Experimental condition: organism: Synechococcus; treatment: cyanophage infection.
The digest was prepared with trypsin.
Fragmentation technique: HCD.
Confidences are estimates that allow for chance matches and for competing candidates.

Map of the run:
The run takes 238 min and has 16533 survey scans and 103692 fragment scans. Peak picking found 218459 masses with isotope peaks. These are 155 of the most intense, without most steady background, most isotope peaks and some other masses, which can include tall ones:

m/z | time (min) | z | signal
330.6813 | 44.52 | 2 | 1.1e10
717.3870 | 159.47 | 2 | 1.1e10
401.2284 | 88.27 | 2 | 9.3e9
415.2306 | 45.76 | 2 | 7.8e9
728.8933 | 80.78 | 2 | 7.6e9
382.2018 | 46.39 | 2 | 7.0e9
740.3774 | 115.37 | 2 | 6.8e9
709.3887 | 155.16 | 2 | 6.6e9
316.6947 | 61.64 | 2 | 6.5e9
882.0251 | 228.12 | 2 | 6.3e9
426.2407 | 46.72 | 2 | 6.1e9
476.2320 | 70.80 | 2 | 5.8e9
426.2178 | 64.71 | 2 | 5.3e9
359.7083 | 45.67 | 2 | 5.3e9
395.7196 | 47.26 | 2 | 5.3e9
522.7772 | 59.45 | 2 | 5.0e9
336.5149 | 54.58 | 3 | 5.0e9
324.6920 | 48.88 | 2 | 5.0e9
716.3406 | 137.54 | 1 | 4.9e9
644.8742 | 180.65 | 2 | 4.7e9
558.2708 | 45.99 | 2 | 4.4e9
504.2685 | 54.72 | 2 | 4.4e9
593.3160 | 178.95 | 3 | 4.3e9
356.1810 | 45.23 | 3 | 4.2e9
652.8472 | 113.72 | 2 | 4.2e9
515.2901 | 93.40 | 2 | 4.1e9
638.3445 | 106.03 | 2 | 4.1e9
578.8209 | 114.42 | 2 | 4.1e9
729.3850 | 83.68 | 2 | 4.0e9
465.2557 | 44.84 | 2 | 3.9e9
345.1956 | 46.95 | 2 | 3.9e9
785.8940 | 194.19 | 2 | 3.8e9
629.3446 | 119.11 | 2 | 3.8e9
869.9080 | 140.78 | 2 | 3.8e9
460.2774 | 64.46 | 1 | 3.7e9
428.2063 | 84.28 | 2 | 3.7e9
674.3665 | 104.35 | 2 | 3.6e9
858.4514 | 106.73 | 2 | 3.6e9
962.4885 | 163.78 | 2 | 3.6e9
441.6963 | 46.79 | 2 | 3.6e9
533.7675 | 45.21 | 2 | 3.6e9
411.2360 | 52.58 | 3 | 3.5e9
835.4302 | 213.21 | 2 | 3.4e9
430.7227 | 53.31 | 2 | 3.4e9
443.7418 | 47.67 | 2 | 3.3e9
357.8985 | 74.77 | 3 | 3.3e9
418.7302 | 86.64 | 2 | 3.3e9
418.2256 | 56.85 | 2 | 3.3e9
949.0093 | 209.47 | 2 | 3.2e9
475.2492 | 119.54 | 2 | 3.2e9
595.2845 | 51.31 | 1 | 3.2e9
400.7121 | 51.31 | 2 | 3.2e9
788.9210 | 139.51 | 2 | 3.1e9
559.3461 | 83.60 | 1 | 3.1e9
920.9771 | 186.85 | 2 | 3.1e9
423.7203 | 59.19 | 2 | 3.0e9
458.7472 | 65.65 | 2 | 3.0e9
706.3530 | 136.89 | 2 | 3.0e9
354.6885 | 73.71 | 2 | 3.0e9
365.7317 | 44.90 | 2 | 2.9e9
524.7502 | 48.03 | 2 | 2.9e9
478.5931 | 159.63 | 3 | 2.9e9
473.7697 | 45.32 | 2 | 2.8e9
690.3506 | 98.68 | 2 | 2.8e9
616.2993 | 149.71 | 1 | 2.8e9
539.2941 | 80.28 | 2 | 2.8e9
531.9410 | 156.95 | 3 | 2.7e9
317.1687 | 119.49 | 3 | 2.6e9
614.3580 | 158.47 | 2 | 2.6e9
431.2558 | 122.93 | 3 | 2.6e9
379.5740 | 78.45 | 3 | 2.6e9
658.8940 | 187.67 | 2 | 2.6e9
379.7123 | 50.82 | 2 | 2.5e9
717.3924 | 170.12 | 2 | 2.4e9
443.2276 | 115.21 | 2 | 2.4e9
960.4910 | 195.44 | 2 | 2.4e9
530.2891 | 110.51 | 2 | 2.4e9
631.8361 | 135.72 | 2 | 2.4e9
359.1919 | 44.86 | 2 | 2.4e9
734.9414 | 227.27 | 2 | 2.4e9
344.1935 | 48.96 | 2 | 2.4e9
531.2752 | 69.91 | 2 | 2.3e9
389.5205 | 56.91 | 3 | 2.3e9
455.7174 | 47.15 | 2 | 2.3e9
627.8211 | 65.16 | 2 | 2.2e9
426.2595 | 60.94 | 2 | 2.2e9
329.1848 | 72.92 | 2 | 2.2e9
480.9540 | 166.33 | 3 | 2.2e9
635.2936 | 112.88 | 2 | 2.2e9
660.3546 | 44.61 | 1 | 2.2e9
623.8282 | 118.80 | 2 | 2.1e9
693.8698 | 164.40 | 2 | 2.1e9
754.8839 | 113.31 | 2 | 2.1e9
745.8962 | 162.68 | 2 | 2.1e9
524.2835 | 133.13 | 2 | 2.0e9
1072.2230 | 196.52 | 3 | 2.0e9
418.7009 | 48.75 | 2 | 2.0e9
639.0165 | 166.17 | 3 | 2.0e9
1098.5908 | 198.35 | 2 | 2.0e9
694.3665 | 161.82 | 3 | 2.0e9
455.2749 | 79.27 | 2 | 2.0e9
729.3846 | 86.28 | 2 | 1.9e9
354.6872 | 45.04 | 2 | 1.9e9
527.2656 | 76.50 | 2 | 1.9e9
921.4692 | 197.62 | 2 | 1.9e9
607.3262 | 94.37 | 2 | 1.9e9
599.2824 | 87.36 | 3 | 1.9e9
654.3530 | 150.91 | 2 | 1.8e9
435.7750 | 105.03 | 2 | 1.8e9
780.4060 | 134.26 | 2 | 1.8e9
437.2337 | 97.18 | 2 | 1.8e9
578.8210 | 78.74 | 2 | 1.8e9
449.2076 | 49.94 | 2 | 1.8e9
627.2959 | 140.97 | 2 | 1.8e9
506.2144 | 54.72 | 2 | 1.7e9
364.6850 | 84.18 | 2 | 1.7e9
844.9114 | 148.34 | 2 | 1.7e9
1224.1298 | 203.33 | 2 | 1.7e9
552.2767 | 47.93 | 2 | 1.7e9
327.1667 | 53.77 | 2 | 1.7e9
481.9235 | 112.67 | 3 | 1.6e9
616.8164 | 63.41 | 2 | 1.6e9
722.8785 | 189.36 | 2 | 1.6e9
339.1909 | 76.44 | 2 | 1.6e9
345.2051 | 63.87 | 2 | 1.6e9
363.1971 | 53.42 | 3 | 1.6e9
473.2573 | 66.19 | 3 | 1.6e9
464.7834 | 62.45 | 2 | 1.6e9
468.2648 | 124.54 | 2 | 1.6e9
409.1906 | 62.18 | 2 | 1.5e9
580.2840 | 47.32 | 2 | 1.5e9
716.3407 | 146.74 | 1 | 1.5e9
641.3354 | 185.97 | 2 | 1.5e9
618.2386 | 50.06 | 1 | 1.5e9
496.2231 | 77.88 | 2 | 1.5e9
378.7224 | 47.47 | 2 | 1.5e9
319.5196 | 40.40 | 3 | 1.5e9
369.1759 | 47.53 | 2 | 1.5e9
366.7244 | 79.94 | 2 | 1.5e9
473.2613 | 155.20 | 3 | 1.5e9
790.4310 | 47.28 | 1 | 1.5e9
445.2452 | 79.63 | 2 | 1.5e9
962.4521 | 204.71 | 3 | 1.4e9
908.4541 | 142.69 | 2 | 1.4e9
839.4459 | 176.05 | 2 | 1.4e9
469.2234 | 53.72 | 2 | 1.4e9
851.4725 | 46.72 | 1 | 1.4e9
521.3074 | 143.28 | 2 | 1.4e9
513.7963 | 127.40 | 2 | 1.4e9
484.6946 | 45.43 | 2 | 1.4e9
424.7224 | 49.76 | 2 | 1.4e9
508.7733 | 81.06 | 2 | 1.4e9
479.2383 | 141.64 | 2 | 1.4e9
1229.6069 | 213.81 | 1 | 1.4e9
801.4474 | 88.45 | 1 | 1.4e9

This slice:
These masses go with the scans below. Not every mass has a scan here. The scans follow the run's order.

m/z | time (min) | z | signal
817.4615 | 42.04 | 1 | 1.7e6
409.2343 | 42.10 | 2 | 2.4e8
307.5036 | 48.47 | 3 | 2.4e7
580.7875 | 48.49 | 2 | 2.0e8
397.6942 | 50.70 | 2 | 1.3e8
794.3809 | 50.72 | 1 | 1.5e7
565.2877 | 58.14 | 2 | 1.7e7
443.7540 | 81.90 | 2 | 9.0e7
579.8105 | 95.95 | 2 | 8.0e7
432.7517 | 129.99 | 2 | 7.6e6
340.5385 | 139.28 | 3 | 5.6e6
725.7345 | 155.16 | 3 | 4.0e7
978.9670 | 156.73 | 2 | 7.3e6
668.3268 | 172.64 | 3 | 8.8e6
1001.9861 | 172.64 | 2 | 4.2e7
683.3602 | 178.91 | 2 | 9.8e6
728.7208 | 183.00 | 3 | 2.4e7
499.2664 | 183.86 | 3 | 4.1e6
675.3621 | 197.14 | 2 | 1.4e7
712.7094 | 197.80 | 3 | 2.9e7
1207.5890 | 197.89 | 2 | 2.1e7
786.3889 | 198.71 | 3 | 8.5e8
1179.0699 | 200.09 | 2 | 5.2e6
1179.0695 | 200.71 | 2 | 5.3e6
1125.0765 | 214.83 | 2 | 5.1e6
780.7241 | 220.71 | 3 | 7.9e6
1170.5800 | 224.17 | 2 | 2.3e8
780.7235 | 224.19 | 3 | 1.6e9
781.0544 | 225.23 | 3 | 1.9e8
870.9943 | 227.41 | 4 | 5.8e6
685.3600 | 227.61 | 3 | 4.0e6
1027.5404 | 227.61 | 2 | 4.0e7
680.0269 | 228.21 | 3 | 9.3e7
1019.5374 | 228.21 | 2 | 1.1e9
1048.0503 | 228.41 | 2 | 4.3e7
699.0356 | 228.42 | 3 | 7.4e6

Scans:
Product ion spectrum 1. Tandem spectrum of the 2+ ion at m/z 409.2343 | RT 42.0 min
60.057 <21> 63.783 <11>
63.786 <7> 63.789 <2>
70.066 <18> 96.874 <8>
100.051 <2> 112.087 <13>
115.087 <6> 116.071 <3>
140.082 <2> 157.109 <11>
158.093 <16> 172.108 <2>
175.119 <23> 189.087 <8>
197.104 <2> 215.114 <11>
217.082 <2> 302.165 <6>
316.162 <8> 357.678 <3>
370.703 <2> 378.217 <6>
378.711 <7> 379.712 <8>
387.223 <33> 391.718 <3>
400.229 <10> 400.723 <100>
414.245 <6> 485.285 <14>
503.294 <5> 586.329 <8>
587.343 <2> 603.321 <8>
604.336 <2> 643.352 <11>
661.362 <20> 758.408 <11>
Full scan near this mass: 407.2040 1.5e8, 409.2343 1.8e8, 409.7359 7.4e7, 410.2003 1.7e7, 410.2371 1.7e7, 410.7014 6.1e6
Labelled peaks: 112.087 = imm(R-NH3), 157.109 = y1-H2O, 158.093 = y1-NH3, 175.119 = y1, 197.104 = b2-NH3, 215.114 = y2-NH3, 316.162 = y3-NH3, 400.229 = prec-H2O++, 400.723 = prec-NH3++, 414.245 = b4, 485.285 = b5, 503.294 = y5, 586.329 = b6, 604.336 = y6, 643.352 = b7, 661.362 = y7
Best candidate: RGTVATGR (99%)

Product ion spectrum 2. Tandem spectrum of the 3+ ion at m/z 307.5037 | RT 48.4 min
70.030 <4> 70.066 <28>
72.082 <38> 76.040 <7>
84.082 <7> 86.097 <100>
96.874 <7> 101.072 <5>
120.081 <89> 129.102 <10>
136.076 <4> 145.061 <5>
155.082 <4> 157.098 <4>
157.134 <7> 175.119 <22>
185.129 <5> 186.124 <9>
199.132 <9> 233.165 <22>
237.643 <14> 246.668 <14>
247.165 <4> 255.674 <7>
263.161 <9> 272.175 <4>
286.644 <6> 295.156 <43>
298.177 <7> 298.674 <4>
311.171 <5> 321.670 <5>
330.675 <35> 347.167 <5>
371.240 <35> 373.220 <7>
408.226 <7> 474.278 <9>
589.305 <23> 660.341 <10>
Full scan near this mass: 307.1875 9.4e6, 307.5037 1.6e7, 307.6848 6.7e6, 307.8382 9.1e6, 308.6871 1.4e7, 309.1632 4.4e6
Labelled peaks: none
Best candidate: none found

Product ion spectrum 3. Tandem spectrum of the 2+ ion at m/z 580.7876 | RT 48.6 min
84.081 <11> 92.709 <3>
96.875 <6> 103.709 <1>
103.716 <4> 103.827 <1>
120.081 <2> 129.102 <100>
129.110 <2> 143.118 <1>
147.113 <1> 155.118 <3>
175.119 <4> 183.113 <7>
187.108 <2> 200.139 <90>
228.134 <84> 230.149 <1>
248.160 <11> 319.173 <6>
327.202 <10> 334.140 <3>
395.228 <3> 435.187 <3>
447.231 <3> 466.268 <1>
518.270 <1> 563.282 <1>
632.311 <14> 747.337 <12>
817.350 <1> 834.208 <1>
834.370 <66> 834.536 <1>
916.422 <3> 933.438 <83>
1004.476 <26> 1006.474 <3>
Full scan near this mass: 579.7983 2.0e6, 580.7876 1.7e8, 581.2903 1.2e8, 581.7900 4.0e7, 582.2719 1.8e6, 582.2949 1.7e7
Labelled peaks: 129.102 = a1, 175.119 = y1, 187.108 = internal VS, 200.139 = a2, 228.134 = b2, 319.173 = y3, 327.202 = b3, 447.231 = y4, 518.270 = y5, 632.311 = y6, 747.337 = y7, 817.350 = y8-NH3, 834.370 = y8, 933.438 = y9, 1004.476 = y10
Best candidate: [Carbamidomethyl]-VAVSDNAQGSR (80%)

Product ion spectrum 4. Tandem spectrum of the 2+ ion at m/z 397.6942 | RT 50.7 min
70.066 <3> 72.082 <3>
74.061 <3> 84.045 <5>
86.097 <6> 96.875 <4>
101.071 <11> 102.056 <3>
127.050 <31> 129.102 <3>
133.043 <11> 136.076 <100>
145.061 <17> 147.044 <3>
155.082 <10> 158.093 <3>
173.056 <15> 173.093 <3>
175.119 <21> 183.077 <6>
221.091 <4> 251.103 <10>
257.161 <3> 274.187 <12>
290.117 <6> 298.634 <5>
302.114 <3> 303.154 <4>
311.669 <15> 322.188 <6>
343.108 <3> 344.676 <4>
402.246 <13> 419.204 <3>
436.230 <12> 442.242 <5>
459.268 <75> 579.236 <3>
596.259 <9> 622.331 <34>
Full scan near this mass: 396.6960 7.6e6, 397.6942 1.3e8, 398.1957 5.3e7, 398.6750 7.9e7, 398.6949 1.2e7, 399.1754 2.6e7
Labelled peaks: 72.082 = imm(V), 84.045 = imm(Q-NH3), 101.071 = imm(Q), 136.076 = imm(Y), 145.061 = a2, 158.093 = y1-NH3, 173.056 = b2, 175.119 = y1, 221.091 = internal YG, 257.161 = y2-NH3, 274.187 = y2, 303.154 = y5-NH3++, 311.669 = y5++, 402.246 = y3, 442.242 = y4-NH3, 459.268 = y4, 622.331 = y5
Best candidate: GDYGQVR (95%)

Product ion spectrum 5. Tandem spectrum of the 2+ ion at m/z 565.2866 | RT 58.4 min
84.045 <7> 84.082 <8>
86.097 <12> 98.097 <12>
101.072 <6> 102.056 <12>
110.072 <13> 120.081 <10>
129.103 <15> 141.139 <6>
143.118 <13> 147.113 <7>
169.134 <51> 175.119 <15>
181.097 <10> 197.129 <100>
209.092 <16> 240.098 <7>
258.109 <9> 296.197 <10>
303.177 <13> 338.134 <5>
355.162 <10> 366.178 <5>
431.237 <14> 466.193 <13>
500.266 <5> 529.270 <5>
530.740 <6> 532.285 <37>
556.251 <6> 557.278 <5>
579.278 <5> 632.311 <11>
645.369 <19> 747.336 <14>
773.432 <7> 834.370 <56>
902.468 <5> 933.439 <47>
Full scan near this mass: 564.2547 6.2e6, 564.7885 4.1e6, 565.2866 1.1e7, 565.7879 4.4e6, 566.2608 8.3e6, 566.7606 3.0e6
Labelled peaks: 84.045 = imm(E-H2O), 86.097 = imm(L/I), 101.072 = imm(Q), 102.056 = a1, 175.119 = y1, 209.092 = b2-H2O, 303.177 = y2, 338.134 = b3-H2O, 355.162 = internal PEQ, 431.237 = y3, 466.193 = b4-H2O, 500.266 = y8++, 532.285 = y4, 579.278 = b5-H2O, 645.369 = y5, 773.432 = y6, 902.468 = y7
Best candidate: EPEQLTQQR picked at isotope +1 (90%)

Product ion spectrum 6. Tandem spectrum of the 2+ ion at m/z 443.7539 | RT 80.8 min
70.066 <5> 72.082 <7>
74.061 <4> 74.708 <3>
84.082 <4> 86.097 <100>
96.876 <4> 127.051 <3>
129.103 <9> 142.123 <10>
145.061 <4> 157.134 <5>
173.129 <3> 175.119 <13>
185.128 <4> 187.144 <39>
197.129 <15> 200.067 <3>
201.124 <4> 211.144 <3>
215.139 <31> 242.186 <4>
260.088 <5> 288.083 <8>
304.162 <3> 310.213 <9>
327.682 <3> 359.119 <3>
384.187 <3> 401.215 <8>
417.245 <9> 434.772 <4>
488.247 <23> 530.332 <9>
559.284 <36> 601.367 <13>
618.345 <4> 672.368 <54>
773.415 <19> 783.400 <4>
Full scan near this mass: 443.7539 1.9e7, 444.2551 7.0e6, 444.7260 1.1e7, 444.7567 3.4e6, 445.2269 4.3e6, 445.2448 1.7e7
Labelled peaks: 70.066 = imm(P), 74.061 = imm(T), 86.097 = imm(L/I), 157.134 = internal LA-CO, 175.119 = y1, 185.128 = internal LA, 187.144 = a2, 197.129 = b2-H2O, 215.139 = b2, 304.162 = y2, 310.213 = b3-H2O, 327.682 = y6-H2O++, 384.187 = y3-NH3, 401.215 = y3, 488.247 = y4, 559.284 = y5, 672.368 = y6, 773.415 = y7
Best candidate: ITLASPER (99%)

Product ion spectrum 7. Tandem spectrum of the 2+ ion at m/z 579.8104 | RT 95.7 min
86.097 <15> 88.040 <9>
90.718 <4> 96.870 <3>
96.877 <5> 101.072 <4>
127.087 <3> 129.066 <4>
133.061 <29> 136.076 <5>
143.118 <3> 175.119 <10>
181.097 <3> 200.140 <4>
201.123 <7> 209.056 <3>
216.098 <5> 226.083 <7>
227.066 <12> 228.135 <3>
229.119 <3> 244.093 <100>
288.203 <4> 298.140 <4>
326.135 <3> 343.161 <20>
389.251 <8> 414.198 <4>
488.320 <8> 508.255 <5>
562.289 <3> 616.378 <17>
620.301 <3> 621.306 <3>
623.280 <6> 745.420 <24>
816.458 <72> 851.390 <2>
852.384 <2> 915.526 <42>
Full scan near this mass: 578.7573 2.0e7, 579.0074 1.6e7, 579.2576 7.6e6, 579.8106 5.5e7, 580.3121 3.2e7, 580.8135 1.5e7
Labelled peaks: 86.097 = imm(L/I), 88.040 = a1, 101.072 = imm(Q), 175.119 = y1, 200.140 = internal QV-CO, 201.123 = internal VT, 216.098 = a2, 226.083 = b2-H2O, 227.066 = b2-NH3, 228.135 = internal QV, 244.093 = b2, 288.203 = y2, 326.135 = b3-NH3, 343.161 = b3, 389.251 = y3, 414.198 = b4, 488.320 = y4, 616.378 = y5, 745.420 = y6, 816.458 = y7, 915.526 = y8
Best candidate: DQVAEQVTLR (99%)

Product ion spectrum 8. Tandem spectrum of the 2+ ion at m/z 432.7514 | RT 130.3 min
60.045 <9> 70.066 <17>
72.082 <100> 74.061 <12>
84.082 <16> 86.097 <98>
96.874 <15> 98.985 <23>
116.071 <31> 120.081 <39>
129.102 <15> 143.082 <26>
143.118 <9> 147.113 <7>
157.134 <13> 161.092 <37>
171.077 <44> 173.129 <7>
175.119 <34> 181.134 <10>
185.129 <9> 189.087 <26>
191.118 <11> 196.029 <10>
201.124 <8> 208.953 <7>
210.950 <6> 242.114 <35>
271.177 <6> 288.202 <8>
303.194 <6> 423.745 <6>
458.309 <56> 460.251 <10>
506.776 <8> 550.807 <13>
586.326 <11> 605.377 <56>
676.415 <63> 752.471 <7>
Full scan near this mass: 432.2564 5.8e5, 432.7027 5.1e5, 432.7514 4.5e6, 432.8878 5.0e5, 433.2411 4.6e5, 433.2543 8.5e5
Labelled peaks: 60.045 = a1, 74.061 = imm(T), 86.097 = imm(L/I), 120.081 = imm(F), 161.092 = a2, 171.077 = b2-H2O, 175.119 = y1, 189.087 = b2, 242.114 = b3-H2O, 271.177 = y2-NH3, 288.202 = y2, 303.194 = y5++, 423.745 = prec-H2O++, 458.309 = y4, 605.377 = y5, 676.415 = y6
Best candidate: STAFGILR (99%)

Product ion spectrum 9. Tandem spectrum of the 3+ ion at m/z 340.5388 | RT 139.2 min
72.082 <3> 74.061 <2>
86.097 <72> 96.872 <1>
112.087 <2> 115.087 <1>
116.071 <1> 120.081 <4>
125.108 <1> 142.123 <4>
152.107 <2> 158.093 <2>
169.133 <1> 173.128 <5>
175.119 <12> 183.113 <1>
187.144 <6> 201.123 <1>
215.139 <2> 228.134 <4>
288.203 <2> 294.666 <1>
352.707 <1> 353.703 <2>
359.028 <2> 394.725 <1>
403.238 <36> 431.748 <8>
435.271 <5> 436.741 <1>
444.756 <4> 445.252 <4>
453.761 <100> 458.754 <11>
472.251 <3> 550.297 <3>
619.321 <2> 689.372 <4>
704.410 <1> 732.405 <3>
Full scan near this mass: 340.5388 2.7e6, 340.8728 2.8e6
Labelled peaks: 72.082 = imm(V), 74.061 = imm(T), 86.097 = imm(L/I), 112.087 = imm(R-NH3), 120.081 = imm(F), 158.093 = y1-NH3, 173.128 = internal TV-CO, 175.119 = y1, 183.113 = internal TV-H2O, 187.144 = a2, 201.123 = internal TV, 215.139 = b2, 288.203 = y2, 353.703 = y5++, 394.725 = y6-NH3++, 403.238 = y6++, 435.271 = y3, 444.756 = y7-H2O++, 445.252 = y7-NH3++, 453.761 = y7++, 472.251 = internal TVRD, 550.297 = y4, 689.372 = y5-NH3, 704.410 = a6, 732.405 = b6
Best candidate: LTVRDFIR (50%); or ITVRDFIR (50%)
These differ only by I and L, which have the same mass.

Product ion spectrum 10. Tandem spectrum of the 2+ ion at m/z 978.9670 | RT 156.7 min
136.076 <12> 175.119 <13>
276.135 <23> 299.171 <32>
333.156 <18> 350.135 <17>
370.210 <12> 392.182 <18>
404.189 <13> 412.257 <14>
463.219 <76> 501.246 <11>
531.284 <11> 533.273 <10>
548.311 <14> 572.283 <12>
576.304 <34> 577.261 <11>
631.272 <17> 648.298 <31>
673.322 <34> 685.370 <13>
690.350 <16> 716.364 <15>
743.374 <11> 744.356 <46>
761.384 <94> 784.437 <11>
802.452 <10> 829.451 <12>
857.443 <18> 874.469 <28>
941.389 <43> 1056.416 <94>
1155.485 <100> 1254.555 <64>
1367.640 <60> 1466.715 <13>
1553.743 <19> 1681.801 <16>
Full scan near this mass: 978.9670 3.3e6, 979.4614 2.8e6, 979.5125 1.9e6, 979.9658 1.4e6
Labelled peaks: 175.119 = y1, 276.135 = b2, 333.156 = b3, 404.189 = b4, 572.283 = b6-H2O, 685.370 = b7-H2O, 784.437 = b8-H2O, 802.452 = b8, 941.389 = y9, 1056.416 = y10, 1155.485 = y11, 1254.555 = y12, 1367.640 = y13, 1466.715 = y14, 1553.743 = y15, 1681.801 = y17
Best candidate: FQGASVLVVN[Deamidated]GNFGC[Carbamidomethyl]GSSR (98%)

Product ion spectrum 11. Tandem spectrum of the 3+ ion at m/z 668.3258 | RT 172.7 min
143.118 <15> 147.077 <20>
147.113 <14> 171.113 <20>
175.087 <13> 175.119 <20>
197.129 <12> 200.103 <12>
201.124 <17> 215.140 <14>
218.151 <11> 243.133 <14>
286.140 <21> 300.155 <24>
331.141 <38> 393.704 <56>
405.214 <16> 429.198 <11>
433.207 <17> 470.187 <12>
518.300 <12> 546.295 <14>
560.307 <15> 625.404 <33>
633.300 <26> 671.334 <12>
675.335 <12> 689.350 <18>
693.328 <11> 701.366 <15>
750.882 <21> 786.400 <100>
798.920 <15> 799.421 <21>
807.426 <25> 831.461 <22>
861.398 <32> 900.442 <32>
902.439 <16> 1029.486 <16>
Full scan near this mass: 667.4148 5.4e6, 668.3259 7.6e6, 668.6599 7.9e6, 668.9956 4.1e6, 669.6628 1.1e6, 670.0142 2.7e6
Labelled peaks: 143.118 = a2, 147.113 = y1, 171.113 = b2, 201.124 = y2-NH3, 215.140 = internal IE-CO, 218.151 = y2, 243.133 = internal IE, 286.140 = b3, 300.155 = internal ADI, 393.704 = y7++, 405.214 = a4, 429.198 = internal IEAD, 433.207 = b4, 470.187 = internal ENPE, 518.300 = a5, 546.295 = b5, 560.307 = y5, 671.334 = y6-H2O, 675.335 = b6, 689.350 = y6, 786.400 = y7, 861.398 = b8, 900.442 = y8, 1029.486 = y9
Best candidate: LGDFIEADIENPEQDVAK (99%)

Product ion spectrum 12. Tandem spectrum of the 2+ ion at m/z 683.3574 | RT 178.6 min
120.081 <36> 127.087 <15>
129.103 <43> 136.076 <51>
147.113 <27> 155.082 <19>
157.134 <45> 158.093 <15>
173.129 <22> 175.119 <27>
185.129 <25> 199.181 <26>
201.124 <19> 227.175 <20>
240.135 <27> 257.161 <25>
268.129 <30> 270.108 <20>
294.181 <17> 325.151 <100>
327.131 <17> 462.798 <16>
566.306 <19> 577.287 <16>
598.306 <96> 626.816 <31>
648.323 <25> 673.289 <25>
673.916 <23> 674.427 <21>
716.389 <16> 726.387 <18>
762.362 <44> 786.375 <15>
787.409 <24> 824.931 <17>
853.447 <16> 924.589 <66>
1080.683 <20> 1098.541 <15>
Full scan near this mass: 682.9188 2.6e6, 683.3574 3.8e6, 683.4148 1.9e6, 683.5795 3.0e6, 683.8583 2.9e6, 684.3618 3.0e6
Labelled peaks: 120.081 = imm(F), 129.103 = y1-H2O, 147.113 = y1, 270.108 = internal PGD, 294.181 = y2, 327.131 = internal GPGD, 566.306 = y11-CH4SO++, 598.306 = y11++, 626.816 = y12++, 726.387 = y6
Best candidate: LGPGDSLVM[Oxidation]SVFK (99%)

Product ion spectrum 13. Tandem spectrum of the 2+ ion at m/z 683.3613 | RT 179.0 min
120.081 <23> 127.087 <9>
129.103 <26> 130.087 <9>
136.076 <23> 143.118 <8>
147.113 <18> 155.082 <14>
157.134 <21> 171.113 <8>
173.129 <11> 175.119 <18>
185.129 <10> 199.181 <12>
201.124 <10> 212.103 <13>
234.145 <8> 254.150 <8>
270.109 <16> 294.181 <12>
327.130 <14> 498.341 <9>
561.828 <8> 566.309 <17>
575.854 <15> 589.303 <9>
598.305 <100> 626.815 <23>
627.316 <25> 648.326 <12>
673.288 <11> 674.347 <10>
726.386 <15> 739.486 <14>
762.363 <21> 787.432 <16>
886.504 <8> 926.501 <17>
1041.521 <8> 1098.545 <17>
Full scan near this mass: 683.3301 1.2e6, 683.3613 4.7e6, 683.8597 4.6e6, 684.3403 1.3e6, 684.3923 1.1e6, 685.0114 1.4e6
Same precursor as scan 12 and at about the same time. The peaks in common include scan 12's y1, y2, y6, y11++ and y12++.
Labelled peaks: 120.081 = imm(F), 127.087 = internal GP-CO, 129.103 = y1-H2O, 130.087 = y1-NH3, 143.118 = a2, 147.113 = y1, 155.082 = internal GP, 171.113 = b2, 173.129 = internal SL-CO, 201.124 = internal SL, 212.103 = internal GPG, 270.109 = internal PGD, 294.181 = y2, 327.130 = internal GPGD, 566.309 = y11-CH4SO++, 589.303 = y11-H2O++, 598.305 = y11++, 626.815 = y12++, 627.316 = y5, 674.347 = prec-H2O++, 726.386 = y6, 926.501 = y8, 1041.521 = y9, 1098.545 = y10
Best candidate: LGPGDSLVM[Oxidation]SVFK (99%)

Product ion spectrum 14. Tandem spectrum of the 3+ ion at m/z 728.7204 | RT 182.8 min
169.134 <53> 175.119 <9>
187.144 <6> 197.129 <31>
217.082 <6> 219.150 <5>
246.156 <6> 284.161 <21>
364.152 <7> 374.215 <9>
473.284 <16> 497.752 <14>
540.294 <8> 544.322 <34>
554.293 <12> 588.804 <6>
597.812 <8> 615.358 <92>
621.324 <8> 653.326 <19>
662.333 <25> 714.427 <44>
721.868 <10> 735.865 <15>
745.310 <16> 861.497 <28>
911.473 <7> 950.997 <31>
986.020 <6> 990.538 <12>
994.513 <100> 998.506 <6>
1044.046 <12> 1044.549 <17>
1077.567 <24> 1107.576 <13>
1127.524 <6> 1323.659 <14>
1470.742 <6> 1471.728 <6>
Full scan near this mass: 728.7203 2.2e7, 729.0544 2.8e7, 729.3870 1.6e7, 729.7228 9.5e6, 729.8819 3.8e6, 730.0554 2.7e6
Labelled peaks: 169.134 = a2, 175.119 = y1, 197.129 = b2, 217.082 = internal SE, 246.156 = y2, 284.161 = b3, 364.152 = internal SEF, 374.215 = y3, 473.284 = y4, 497.752 = b9++, 544.322 = y5, 554.293 = b10++, 588.804 = b11-H2O++, 597.812 = b11++, 615.358 = y6, 653.326 = b12-H2O++, 662.333 = b12++, 714.427 = y7, 735.865 = b13++, 861.497 = y8, 950.997 = y17++, 990.538 = y9, 1044.046 = y19++, 1044.549 = y19++ 13C, 1077.567 = y10, 1107.576 = b10, 1323.659 = b12
Best candidate: PVSPEREQALSEFVAAVQAR (99%)

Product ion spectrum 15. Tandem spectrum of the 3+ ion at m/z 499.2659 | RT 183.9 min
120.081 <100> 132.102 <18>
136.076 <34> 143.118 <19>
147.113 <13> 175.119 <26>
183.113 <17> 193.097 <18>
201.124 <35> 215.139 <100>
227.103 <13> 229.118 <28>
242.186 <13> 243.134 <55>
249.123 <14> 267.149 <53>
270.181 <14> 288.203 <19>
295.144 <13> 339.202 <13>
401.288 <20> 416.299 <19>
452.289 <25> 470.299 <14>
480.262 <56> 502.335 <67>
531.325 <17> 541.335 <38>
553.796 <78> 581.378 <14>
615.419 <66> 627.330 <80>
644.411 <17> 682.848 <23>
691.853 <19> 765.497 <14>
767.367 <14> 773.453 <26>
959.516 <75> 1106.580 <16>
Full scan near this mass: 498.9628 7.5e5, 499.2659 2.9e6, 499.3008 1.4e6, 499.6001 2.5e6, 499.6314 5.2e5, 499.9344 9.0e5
Labelled peaks: 120.081 = imm(F), 175.119 = y1, 201.124 = internal LD-CO, 215.139 = a2, 229.118 = internal LD, 242.186 = internal KL, 243.134 = b2, 267.149 = internal FF-CO, 288.203 = y2, 295.144 = internal FF, 416.299 = y3, 470.299 = internal LDKL, 480.262 = y8++, 531.325 = y4, 553.796 = y9++, 627.330 = y10++, 644.411 = y5, 682.848 = y11-H2O++, 691.853 = y11++, 773.453 = y6, 959.516 = y8, 1106.580 = y9
Best candidate: LEFFGEELDKLR (99%)

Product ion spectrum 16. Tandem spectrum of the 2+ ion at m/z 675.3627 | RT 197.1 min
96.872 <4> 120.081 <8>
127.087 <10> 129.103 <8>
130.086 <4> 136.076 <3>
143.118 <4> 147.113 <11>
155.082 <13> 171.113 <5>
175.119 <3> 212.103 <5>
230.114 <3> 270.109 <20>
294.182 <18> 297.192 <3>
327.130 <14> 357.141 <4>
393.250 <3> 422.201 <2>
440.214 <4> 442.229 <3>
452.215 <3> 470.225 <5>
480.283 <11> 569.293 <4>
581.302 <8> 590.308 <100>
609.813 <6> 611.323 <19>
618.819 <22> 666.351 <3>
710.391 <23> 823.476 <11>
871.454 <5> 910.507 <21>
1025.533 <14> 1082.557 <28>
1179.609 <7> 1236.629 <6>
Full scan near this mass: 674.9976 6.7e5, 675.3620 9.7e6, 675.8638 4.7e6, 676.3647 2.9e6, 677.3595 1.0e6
Compared with scan 12, this peptide measures about 15.99 Da lighter. Recurring here: scan 12's y1 and y2. Shifted by that mass, divided by the ion's charge: that scan's y6 to 710.391, y11++ to 590.308, y12++ to 618.819.
Labelled peaks: 120.081 = imm(F), 127.087 = internal GP-CO, 129.103 = y1-H2O, 130.086 = y1-NH3, 143.118 = a2, 147.113 = y1, 155.082 = internal GP, 171.113 = b2, 212.103 = internal GPG, 270.109 = internal PGD, 294.182 = y2, 327.130 = internal GPGD, 357.141 = internal PGDS, 393.250 = y3, 422.201 = b5-H2O, 440.214 = b5, 470.225 = internal PGDSL, 480.283 = y4, 569.293 = internal PGDSLV, 581.302 = y11-H2O++, 590.308 = y11++, 609.813 = y12-H2O++, 611.323 = y5, 618.819 = y12++, 666.351 = prec-H2O++, 710.391 = y6, 823.476 = y7, 910.507 = y8, 1025.533 = y9, 1082.557 = y10, 1179.609 = y11, 1236.629 = y12
Best candidate: LGPGDSLVMSVFK (99%)

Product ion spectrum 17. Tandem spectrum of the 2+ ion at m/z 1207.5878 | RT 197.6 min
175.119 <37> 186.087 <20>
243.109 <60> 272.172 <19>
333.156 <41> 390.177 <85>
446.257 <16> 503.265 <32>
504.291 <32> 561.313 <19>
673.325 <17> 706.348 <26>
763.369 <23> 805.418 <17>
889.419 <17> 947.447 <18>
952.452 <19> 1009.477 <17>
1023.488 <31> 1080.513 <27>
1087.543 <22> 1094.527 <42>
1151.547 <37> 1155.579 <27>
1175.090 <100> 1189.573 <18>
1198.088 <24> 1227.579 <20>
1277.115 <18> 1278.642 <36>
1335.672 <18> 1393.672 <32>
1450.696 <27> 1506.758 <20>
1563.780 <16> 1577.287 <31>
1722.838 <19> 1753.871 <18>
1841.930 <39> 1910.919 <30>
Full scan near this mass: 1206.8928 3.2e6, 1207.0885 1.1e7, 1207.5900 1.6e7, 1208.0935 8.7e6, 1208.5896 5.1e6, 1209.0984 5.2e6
Labelled peaks: none
Best candidate: no peptide assigned

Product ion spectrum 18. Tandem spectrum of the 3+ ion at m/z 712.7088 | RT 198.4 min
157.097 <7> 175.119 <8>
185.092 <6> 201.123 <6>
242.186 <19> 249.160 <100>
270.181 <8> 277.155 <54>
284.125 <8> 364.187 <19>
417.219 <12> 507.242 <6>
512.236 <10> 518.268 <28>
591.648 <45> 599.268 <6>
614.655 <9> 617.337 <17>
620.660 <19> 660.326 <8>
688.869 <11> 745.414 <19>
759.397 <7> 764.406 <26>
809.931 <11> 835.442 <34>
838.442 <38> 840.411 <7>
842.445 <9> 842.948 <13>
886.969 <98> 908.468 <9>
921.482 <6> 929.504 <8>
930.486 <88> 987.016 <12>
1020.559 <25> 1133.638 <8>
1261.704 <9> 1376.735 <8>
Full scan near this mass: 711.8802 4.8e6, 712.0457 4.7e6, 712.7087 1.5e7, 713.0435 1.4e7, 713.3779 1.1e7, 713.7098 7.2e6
Labelled peaks: 157.097 = internal SP-CO, 175.119 = y1, 185.092 = internal SP, 201.123 = internal LS, 249.160 = a2, 277.155 = b2, 284.125 = internal PGE, 364.187 = b3, 417.219 = y4, 512.236 = internal PGELD, 591.648 = y16+++, 617.337 = y6, 620.660 = y17+++, 688.869 = y12++, 745.414 = y13++, 764.406 = y7, 809.931 = b14++, 835.442 = y8, 838.442 = y15++, 886.969 = y16++, 908.468 = b17-H2O++, 921.482 = y17-H2O++, 930.486 = y17++, 1020.559 = y9, 1133.638 = y10, 1261.704 = y11, 1376.735 = y12
Best candidate: YLSPGELDQIK[Carbamidomethyl]AFVTGGQR (90%)

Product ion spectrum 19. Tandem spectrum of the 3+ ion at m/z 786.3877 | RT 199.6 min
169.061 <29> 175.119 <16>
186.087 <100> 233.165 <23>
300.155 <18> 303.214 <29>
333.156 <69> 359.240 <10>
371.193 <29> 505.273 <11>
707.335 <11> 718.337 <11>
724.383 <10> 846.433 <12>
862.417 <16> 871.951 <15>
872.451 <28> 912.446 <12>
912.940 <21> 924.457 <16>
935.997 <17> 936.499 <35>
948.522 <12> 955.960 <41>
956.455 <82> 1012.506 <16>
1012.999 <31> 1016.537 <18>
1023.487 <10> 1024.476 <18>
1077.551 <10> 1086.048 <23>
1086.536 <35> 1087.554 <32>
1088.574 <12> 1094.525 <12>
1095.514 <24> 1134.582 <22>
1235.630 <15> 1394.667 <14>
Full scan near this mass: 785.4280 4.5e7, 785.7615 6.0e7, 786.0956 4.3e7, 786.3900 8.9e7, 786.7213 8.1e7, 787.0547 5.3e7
Labelled peaks: 169.061 = b2-NH3, 175.119 = y1, 186.087 = b2, 300.155 = internal IDA, 303.214 = y2, 333.156 = b3, 371.193 = internal DALA, 505.273 = y4, 707.335 = y6, 862.417 = y16++, 912.940 = y17++, 924.457 = y18-CH4SO++, 956.455 = y18++, 1012.999 = y19++, 1024.476 = y9, 1086.536 = y20++, 1095.514 = y10, 1394.667 = y13
Best candidate: GQFISTSEIDALAAM[Oxidation]VSDSN[Deamidated]KR (90%)

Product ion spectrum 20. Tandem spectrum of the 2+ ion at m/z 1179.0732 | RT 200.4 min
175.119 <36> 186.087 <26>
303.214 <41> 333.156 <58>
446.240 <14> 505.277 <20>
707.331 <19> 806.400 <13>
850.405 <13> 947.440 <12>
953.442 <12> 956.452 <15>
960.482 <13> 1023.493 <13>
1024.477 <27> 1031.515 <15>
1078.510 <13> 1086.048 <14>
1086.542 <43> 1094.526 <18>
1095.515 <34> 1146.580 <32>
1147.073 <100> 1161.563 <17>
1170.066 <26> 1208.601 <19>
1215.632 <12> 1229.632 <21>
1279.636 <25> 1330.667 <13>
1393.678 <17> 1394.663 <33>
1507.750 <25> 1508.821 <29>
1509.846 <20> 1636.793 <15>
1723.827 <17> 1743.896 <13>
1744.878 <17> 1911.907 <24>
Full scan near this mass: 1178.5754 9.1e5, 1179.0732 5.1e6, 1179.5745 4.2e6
Same neutral mass as scan 19, in a different charge state. The peaks in common include that scan's y2, y4, y6, y9, y10, y13, y18++ and y20++.
Labelled peaks: 175.119 = y1, 186.087 = b2, 303.214 = y2, 333.156 = b3, 446.240 = b4, 505.277 = y4, 707.331 = y6, 806.400 = y7, 850.405 = b8, 947.440 = y18-H2O++, 953.442 = y8, 956.452 = y18++, 960.482 = y9-CH4SO, 1024.477 = y9, 1031.515 = y10-CH4SO, 1078.510 = b10, 1086.542 = y20++, 1095.515 = y10, 1147.073 = prec-CH4SO++, 1170.066 = prec-H2O++, 1208.601 = y11, 1215.632 = y12-CH4SO, 1279.636 = y12, 1330.667 = y13-CH4SO, 1394.663 = y13, 1507.750 = y14, 1636.793 = y15, 1723.827 = y16, 1911.907 = y18
Best candidate: GQFISTSEIDALAAM[Oxidation]VSDSN[Deamidated]KR (99%)

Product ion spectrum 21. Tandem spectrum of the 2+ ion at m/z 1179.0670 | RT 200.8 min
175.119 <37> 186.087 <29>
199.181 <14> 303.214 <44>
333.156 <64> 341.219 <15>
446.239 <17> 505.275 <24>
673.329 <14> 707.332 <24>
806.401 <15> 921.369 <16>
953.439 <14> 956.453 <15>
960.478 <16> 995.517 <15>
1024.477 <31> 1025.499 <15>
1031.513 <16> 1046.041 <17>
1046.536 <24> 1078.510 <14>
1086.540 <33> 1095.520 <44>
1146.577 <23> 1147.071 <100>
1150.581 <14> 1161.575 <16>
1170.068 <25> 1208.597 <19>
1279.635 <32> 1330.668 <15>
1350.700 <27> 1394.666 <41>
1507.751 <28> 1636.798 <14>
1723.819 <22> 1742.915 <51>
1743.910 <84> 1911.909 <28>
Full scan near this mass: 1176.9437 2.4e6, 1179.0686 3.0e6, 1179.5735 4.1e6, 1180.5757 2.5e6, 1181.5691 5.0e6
The same precursor as scan 20 and at about the same time. Shared peaks include that scan's y12, y13, y14, y15, y16, y18, y18++ and y20++.
Labelled peaks: 175.119 = y1, 186.087 = b2, 303.214 = y2, 333.156 = b3, 446.239 = b4, 505.275 = y4, 707.332 = y6, 806.401 = y7, 953.439 = y8, 956.453 = y18++, 960.478 = y9-CH4SO, 1024.477 = y9, 1031.513 = y10-CH4SO, 1078.510 = b10, 1086.540 = y20++, 1095.520 = y10, 1147.071 = prec-CH4SO++, 1170.068 = prec-H2O++, 1208.597 = y11, 1279.635 = y12, 1330.668 = y13-CH4SO, 1394.666 = y13, 1507.751 = y14, 1636.798 = y15, 1723.819 = y16, 1911.909 = y18
Best candidate: GQFISTSEIDALAAM[Oxidation]VSDSN[Deamidated]KR (99%)

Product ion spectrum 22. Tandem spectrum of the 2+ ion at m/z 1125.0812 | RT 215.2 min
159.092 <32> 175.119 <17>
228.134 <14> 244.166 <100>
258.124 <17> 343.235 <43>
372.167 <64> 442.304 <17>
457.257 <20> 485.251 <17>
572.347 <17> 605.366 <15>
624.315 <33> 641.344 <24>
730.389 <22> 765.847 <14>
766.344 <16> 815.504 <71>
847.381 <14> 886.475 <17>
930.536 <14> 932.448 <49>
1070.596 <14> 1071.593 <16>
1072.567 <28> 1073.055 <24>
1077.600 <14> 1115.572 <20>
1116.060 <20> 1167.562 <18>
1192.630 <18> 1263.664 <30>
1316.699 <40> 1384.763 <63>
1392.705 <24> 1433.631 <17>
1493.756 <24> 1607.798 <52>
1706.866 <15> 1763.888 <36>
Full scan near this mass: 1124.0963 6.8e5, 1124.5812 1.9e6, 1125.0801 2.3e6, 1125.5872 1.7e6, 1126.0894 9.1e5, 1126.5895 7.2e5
Labelled peaks: 159.092 = imm(W), 228.134 = internal NL, 244.166 = y2, 258.124 = b2, 343.235 = y3, 372.167 = b3, 442.304 = y4, 457.257 = a4, 485.251 = b4, 572.347 = internal PLYVV, 605.366 = y5, 624.315 = b6-NH3, 641.344 = b6, 815.504 = y7, 930.536 = y8, 1077.600 = y9, 1115.572 = prec-H2O++, 1116.060 = prec-NH3++, 1192.630 = y10, 1263.664 = y11, 1392.705 = y12, 1433.631 = b13, 1493.756 = y13, 1607.798 = y14, 1706.866 = y15, 1763.888 = y16
Best candidate: WANLGVNTEADFDPLYVVPK picked at isotope +1 (90%)

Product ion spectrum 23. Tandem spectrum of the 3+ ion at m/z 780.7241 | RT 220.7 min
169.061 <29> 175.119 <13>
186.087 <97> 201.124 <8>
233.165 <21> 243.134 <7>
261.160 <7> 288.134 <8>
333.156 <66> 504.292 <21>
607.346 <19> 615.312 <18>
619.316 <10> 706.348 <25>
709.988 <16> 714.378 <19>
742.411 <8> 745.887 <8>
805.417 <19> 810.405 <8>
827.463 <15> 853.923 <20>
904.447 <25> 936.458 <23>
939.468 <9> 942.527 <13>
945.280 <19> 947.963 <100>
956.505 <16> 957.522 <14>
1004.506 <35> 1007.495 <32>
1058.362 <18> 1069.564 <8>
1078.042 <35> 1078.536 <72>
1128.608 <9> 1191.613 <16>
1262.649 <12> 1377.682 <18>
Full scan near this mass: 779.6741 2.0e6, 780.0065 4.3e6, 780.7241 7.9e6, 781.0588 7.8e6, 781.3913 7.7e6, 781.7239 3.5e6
Against scan 21, this peptide measures about 16.97 Da lighter. Shared peaks include scan 21's b2, b3 and y1. Shifted by that mass: scan 21's y8 to 936.458, y9 to 1007.495, y10 to 1078.536, y11 to 1191.613, y13 to 1377.682.
Labelled peaks: 169.061 = b2-NH3, 175.119 = y1, 186.087 = b2, 201.124 = internal IS, 233.165 = internal FI-CO, 243.134 = internal EI, 261.160 = internal FI, 333.156 = b3, 504.292 = y4, 619.316 = y5, 706.348 = y6, 745.887 = y14++, 805.417 = y7, 810.405 = y15++, 853.923 = y16++, 904.447 = y17++, 936.458 = y8, 947.963 = y18++, 1004.506 = y19++, 1007.495 = y9, 1078.042 = y20++, 1078.536 = y10, 1191.613 = y11, 1377.682 = y13
Best candidate: GQFISTSEIDALAAMVSDSNKR (99%)

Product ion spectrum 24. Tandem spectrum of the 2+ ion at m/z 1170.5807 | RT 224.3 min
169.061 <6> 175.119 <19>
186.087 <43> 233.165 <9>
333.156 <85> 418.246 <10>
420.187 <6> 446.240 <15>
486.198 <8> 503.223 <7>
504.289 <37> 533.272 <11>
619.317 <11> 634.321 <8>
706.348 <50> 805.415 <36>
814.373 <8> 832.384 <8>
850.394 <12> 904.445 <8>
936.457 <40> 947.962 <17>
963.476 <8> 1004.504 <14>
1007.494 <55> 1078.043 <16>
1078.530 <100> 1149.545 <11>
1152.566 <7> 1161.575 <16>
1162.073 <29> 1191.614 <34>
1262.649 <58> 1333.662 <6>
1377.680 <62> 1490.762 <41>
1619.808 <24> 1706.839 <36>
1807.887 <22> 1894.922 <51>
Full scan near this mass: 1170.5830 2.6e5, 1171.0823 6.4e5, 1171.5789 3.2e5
The same neutral mass as scan 23, in a different charge state, but 4 min later. Recurring here: scan 23's y9, y10, y11, y13, y17++, y18++, y19++ and y20++.
Labelled peaks: 169.061 = b2-NH3, 175.119 = y1, 186.087 = b2, 333.156 = b3, 418.246 = a4, 446.240 = b4, 504.289 = y4, 533.272 = b5, 619.317 = y5, 634.321 = b6, 706.348 = y6, 805.415 = y7, 832.384 = b8-H2O, 850.394 = b8, 904.445 = y17++, 936.457 = y8, 947.962 = y18++, 963.476 = b9, 1004.504 = y19++, 1007.494 = y9, 1078.043 = y20++, 1078.530 = y10, 1149.545 = b11, 1161.575 = prec-H2O++, 1162.073 = prec-NH3++, 1191.614 = y11, 1333.662 = b13, 1377.680 = y13, 1490.762 = y14, 1619.808 = y15, 1706.839 = y16, 1807.887 = y17, 1894.922 = y18
Best candidate: GQFISTSEIDALAAMVSDSNKR (99%)

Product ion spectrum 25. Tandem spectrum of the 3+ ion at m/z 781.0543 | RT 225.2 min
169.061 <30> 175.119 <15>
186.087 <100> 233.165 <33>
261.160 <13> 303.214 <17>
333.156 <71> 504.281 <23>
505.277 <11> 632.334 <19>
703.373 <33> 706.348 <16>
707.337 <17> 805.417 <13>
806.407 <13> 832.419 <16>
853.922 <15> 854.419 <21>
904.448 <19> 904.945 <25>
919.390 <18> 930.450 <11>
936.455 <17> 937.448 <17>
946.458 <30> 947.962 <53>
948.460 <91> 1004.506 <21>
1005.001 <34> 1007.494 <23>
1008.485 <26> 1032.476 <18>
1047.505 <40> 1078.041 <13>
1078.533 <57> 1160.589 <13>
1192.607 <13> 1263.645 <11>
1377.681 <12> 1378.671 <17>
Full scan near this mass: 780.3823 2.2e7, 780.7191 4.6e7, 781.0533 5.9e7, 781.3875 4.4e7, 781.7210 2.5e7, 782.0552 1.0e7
Against scan 23, this peptide measures about 0.99 Da heavier. Shared peaks include scan 23's b2, b3 and y1. Shifted by that mass: that scan's y4 to 505.277, y6 to 707.337, y7 to 806.407, y8 to 937.448, y9 to 1008.485.
Labelled peaks: 169.061 = b2-NH3, 175.119 = y1, 186.087 = b2, 233.165 = internal FI-CO, 261.160 = internal FI, 303.214 = y2, 333.156 = b3, 505.277 = y4, 707.337 = y6, 806.407 = y7, 854.419 = y16++, 904.945 = y17++, 937.448 = y8, 946.458 = b9-NH3, 948.460 = y18++, 1005.001 = y19++, 1008.485 = y9, 1078.533 = y20++, 1192.607 = y11, 1263.645 = y12, 1378.671 = y13
Best candidate: GQFISTSEIDALAAMVSDSN[Deamidated]KR (98%)

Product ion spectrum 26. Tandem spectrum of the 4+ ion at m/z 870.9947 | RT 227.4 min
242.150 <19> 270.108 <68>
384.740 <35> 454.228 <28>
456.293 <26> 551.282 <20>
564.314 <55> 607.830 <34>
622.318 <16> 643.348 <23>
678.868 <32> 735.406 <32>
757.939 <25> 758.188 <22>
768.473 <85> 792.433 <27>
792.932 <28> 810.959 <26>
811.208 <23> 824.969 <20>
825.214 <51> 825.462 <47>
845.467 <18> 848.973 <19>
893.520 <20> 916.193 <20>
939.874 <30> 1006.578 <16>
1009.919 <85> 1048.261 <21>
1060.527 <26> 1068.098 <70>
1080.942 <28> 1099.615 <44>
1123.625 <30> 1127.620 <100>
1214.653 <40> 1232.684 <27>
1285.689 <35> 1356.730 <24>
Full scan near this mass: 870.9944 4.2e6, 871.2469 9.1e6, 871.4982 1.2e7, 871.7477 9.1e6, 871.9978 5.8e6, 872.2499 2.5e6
Labelled peaks: 242.150 = b3, 270.108 = internal GPD, 384.740 = y7++, 454.228 = b5, 456.293 = y4, 551.282 = b6, 564.314 = y10++, 607.830 = y11++, 643.348 = y12++, 678.868 = y13++, 735.406 = b8, 768.473 = y7, 792.433 = y15++, 792.932 = y15++ 13C, 848.973 = y16++, 916.193 = y26+++, 939.874 = y27+++, 1006.578 = b20++, 1009.919 = y29+++, 1048.261 = y30+++, 1068.098 = y20++, 1099.615 = y32+++, 1123.625 = y21-NH3++, 1127.620 = y10, 1214.653 = y11, 1285.689 = y12, 1356.730 = y13
Best candidate: LAGPDPIAALVEAKPDLLINLAASPFDPSKPALR (99%)

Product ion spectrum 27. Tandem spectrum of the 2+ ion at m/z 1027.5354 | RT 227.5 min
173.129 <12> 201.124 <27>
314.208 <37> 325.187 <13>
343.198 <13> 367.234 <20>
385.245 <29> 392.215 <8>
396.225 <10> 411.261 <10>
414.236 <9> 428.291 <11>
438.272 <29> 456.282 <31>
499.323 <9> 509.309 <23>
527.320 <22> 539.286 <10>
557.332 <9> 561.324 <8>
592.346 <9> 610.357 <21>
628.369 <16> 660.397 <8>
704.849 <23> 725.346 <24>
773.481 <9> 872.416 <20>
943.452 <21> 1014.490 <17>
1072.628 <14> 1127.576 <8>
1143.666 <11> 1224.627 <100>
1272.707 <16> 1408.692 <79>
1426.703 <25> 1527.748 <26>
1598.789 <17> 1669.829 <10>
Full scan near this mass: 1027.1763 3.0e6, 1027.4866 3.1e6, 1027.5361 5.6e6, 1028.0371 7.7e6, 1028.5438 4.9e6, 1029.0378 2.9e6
Labelled peaks: 173.129 = a2, 201.124 = b2, 314.208 = b3, 367.234 = b4-H2O, 385.245 = b4, 392.215 = y4, 438.272 = b5-H2O, 456.282 = b5, 499.323 = a6, 509.309 = b6-H2O, 527.320 = b6, 539.286 = y5, 610.357 = b7-H2O, 628.369 = b7, 704.849 = y13-H2O++, 725.346 = y7, 872.416 = y8, 943.452 = y9, 1014.490 = y10, 1127.576 = y11, 1224.627 = y12, 1408.692 = y13-H2O, 1426.703 = y13, 1527.748 = y14, 1598.789 = y15, 1669.829 = y16
Best candidate: SLLAAATW[Oxidation]PLAAFGEFTSGK (90%)

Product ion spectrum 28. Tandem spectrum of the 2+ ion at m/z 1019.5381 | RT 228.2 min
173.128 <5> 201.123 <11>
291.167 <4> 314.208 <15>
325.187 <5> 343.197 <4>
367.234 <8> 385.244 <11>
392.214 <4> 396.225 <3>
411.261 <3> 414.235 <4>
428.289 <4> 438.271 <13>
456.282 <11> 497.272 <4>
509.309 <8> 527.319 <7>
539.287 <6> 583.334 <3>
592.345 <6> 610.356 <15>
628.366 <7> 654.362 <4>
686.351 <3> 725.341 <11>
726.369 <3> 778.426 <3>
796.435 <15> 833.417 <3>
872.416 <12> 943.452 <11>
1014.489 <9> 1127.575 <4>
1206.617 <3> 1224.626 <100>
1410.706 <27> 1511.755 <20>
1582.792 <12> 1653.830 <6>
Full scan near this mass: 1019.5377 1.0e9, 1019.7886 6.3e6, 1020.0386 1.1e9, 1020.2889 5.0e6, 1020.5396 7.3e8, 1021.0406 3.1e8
Against scan 27, this peptide measures about 15.99 Da lighter. Recurring here: that scan's y4, y5, y7, y8, y9, y10, y11 and y12. Moved by the same mass: scan 27's y13 to 1410.706, y14 to 1511.755, y15 to 1582.792, y16 to 1653.830.
Labelled peaks: 173.128 = a2, 201.123 = b2, 291.167 = y3, 314.208 = b3, 367.234 = b4-H2O, 385.244 = b4, 392.214 = y4, 428.289 = a5, 438.271 = b5-H2O, 456.282 = b5, 509.309 = b6-H2O, 527.319 = b6, 539.287 = y5, 610.356 = b7-H2O, 628.366 = b7, 725.341 = y7, 796.435 = b8-H2O, 872.416 = y8, 943.452 = y9, 1014.489 = y10, 1127.575 = y11, 1206.617 = y12-H2O, 1224.626 = y12, 1410.706 = y13, 1511.755 = y14, 1582.792 = y15, 1653.830 = y16
Best candidate: SLLAAATWPLAAFGEFTSGK (99%)

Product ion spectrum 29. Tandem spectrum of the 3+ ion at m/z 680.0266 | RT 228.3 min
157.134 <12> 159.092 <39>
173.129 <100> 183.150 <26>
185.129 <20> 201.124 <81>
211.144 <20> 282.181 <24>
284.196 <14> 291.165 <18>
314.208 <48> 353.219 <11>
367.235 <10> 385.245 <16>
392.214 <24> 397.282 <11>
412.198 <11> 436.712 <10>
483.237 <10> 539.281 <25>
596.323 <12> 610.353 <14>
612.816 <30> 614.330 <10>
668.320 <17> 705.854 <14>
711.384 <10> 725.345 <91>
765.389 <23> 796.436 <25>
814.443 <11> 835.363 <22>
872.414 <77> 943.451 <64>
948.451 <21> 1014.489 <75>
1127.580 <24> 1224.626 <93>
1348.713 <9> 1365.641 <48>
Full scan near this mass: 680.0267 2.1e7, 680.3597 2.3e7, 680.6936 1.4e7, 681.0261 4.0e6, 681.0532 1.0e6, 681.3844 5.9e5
The same neutral mass as scan 28, in a different charge state and at about the same time. Shared peaks include that scan's y4, y5, y7, y8, y9, y10, y11 and y12.
Labelled peaks: 159.092 = imm(W), 173.129 = a2, 183.150 = internal PL-CO, 201.124 = b2, 211.144 = internal PL, 282.181 = internal PLA, 291.165 = y3, 314.208 = b3, 353.219 = internal PLAA, 367.235 = b4-H2O, 385.245 = b4, 392.214 = y4, 436.712 = y8++, 539.281 = y5, 610.353 = b7-H2O, 612.816 = y12++, 668.320 = y6, 705.854 = y13++, 725.345 = y7, 796.436 = b8-H2O, 814.443 = b8, 872.414 = y8, 943.451 = y9, 1014.489 = y10, 1127.580 = y11, 1224.626 = y12
Best candidate: SLLAAATWPLAAFGEFTSGK (99%)
Likely co-fragmented peptide: ALVLLPGLSNLIDDISEEK/3 at m/z 680.38, with 185.129 = b2, 284.196 = b3, 397.282 = b4, 835.363 = y7, 948.451 = y8

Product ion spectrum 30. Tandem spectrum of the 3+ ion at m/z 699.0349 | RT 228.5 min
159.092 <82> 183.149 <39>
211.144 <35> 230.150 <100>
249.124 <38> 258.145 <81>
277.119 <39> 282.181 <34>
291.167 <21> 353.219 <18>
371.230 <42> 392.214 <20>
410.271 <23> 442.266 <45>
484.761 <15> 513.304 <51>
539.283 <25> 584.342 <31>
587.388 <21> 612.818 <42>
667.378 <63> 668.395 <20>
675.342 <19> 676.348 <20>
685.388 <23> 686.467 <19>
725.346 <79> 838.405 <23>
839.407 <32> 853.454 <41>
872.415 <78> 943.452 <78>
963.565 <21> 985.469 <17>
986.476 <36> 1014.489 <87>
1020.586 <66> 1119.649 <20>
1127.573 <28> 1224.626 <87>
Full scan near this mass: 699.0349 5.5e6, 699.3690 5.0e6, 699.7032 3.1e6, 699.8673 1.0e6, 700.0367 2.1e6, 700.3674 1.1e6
Against scan 28, this peptide measures about 57.02 Da heavier. Recurring here: that scan's y4, y5, y7, y8, y9, y10, y11 and y12. Moved by the same mass: that scan's b2 to 258.145, b3 to 371.230, b4 to 442.266, b5 to 513.304, b6 to 584.342.
Labelled peaks: 159.092 = imm(W), 183.149 = internal PL-CO, 211.144 = internal PL, 230.150 = a2, 249.124 = internal FT, 258.145 = b2, 277.119 = internal EF, 282.181 = internal PLA, 291.167 = y3, 353.219 = b3-H2O, 371.230 = b3, 392.214 = y4, 442.266 = b4, 513.304 = b5, 539.283 = y5, 584.342 = b6, 612.818 = y12++, 667.378 = b7-H2O, 685.388 = b7, 725.346 = y7, 853.454 = b8-H2O, 872.415 = y8, 943.452 = y9, 1014.489 = y10, 1127.573 = y11, 1224.626 = y12
Best candidate: [Carbamidomethyl]-SLLAAATWPLAAFGEFTSGK (70%)

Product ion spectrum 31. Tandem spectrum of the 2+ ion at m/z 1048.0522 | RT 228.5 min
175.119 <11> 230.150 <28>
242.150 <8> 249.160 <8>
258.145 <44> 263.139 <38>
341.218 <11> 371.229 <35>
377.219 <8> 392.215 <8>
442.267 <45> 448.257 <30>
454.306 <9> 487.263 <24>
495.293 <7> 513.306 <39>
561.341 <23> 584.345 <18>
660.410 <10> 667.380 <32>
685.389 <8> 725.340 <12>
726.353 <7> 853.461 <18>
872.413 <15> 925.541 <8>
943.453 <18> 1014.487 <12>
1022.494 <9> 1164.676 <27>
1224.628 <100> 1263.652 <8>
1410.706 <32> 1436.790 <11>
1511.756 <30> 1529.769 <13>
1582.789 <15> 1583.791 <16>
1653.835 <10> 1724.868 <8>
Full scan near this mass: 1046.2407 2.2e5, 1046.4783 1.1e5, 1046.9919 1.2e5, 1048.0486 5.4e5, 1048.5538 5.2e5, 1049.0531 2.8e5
Compared with scan 28, this peptide measures about 57.03 Da heavier. The peaks in common include scan 28's y8, y9, y10, y12, y13, y14, y15 and y16. Moved by the same mass: that scan's b2 to 258.145, b3 to 371.229, b4 to 442.267, b5 to 513.306, b6 to 584.345.
Labelled peaks: 230.150 = a2, 258.145 = b2, 371.229 = b3, 392.215 = y4, 442.267 = b4, 495.293 = b5-H2O, 513.306 = b5, 584.345 = b6, 667.380 = b7-H2O, 685.389 = b7, 853.461 = b8-H2O, 872.413 = y8, 943.453 = y9, 1014.487 = y10, 1224.628 = y12, 1410.706 = y13, 1511.756 = y14, 1582.789 = y15, 1583.791 = y15 13C, 1653.835 = y16, 1724.868 = y17
Best candidate: [Carbamidomethyl]-SLLAAATWPLAAFGEFTSGK (70%)

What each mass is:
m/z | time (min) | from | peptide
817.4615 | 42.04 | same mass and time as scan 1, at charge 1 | RGTVATGR
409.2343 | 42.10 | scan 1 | RGTVATGR
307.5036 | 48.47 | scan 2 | not assigned
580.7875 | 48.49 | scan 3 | [Carbamidomethyl]-VAVSDNAQGSR (uncertain)
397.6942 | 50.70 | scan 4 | GDYGQVR
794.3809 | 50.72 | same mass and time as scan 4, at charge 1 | GDYGQVR
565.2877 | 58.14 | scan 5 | EPEQLTQQR picked at isotope +1
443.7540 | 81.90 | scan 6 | ITLASPER
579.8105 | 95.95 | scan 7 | DQVAEQVTLR
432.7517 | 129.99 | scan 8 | STAFGILR
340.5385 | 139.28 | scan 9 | LTVRDFIR (I or L uncertain)
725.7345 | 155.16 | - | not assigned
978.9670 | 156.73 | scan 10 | FQGASVLVVN[Deamidated]GNFGC[Carbamidomethyl]GSSR
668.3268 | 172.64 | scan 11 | LGDFIEADIENPEQDVAK
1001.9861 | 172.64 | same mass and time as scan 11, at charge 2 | LGDFIEADIENPEQDVAK
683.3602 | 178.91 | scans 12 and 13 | LGPGDSLVM[Oxidation]SVFK
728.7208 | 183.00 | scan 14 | PVSPEREQALSEFVAAVQAR
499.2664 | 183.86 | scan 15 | LEFFGEELDKLR
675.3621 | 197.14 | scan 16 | LGPGDSLVMSVFK
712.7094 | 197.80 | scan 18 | YLSPGELDQIK[Carbamidomethyl]AFVTGGQR
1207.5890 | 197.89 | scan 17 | not assigned
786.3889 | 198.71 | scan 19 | GQFISTSEIDALAAM[Oxidation]VSDSN[Deamidated]KR
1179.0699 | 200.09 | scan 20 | GQFISTSEIDALAAM[Oxidation]VSDSN[Deamidated]KR
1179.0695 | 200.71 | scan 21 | GQFISTSEIDALAAM[Oxidation]VSDSN[Deamidated]KR
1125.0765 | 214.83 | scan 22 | WANLGVNTEADFDPLYVVPK picked at isotope +1
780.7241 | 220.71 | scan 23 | GQFISTSEIDALAAMVSDSNKR
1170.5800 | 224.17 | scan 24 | GQFISTSEIDALAAMVSDSNKR
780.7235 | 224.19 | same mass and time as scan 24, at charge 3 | GQFISTSEIDALAAMVSDSNKR
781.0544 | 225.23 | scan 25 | GQFISTSEIDALAAMVSDSN[Deamidated]KR
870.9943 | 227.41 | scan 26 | LAGPDPIAALVEAKPDLLINLAASPFDPSKPALR
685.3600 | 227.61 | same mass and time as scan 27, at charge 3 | SLLAAATW[Oxidation]PLAAFGEFTSGK
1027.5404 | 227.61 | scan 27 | SLLAAATW[Oxidation]PLAAFGEFTSGK
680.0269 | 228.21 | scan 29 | SLLAAATWPLAAFGEFTSGK
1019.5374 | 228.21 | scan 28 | SLLAAATWPLAAFGEFTSGK
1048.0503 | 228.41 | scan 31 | [Carbamidomethyl]-SLLAAATWPLAAFGEFTSGK (uncertain)
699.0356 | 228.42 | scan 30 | [Carbamidomethyl]-SLLAAATWPLAAFGEFTSGK (uncertain)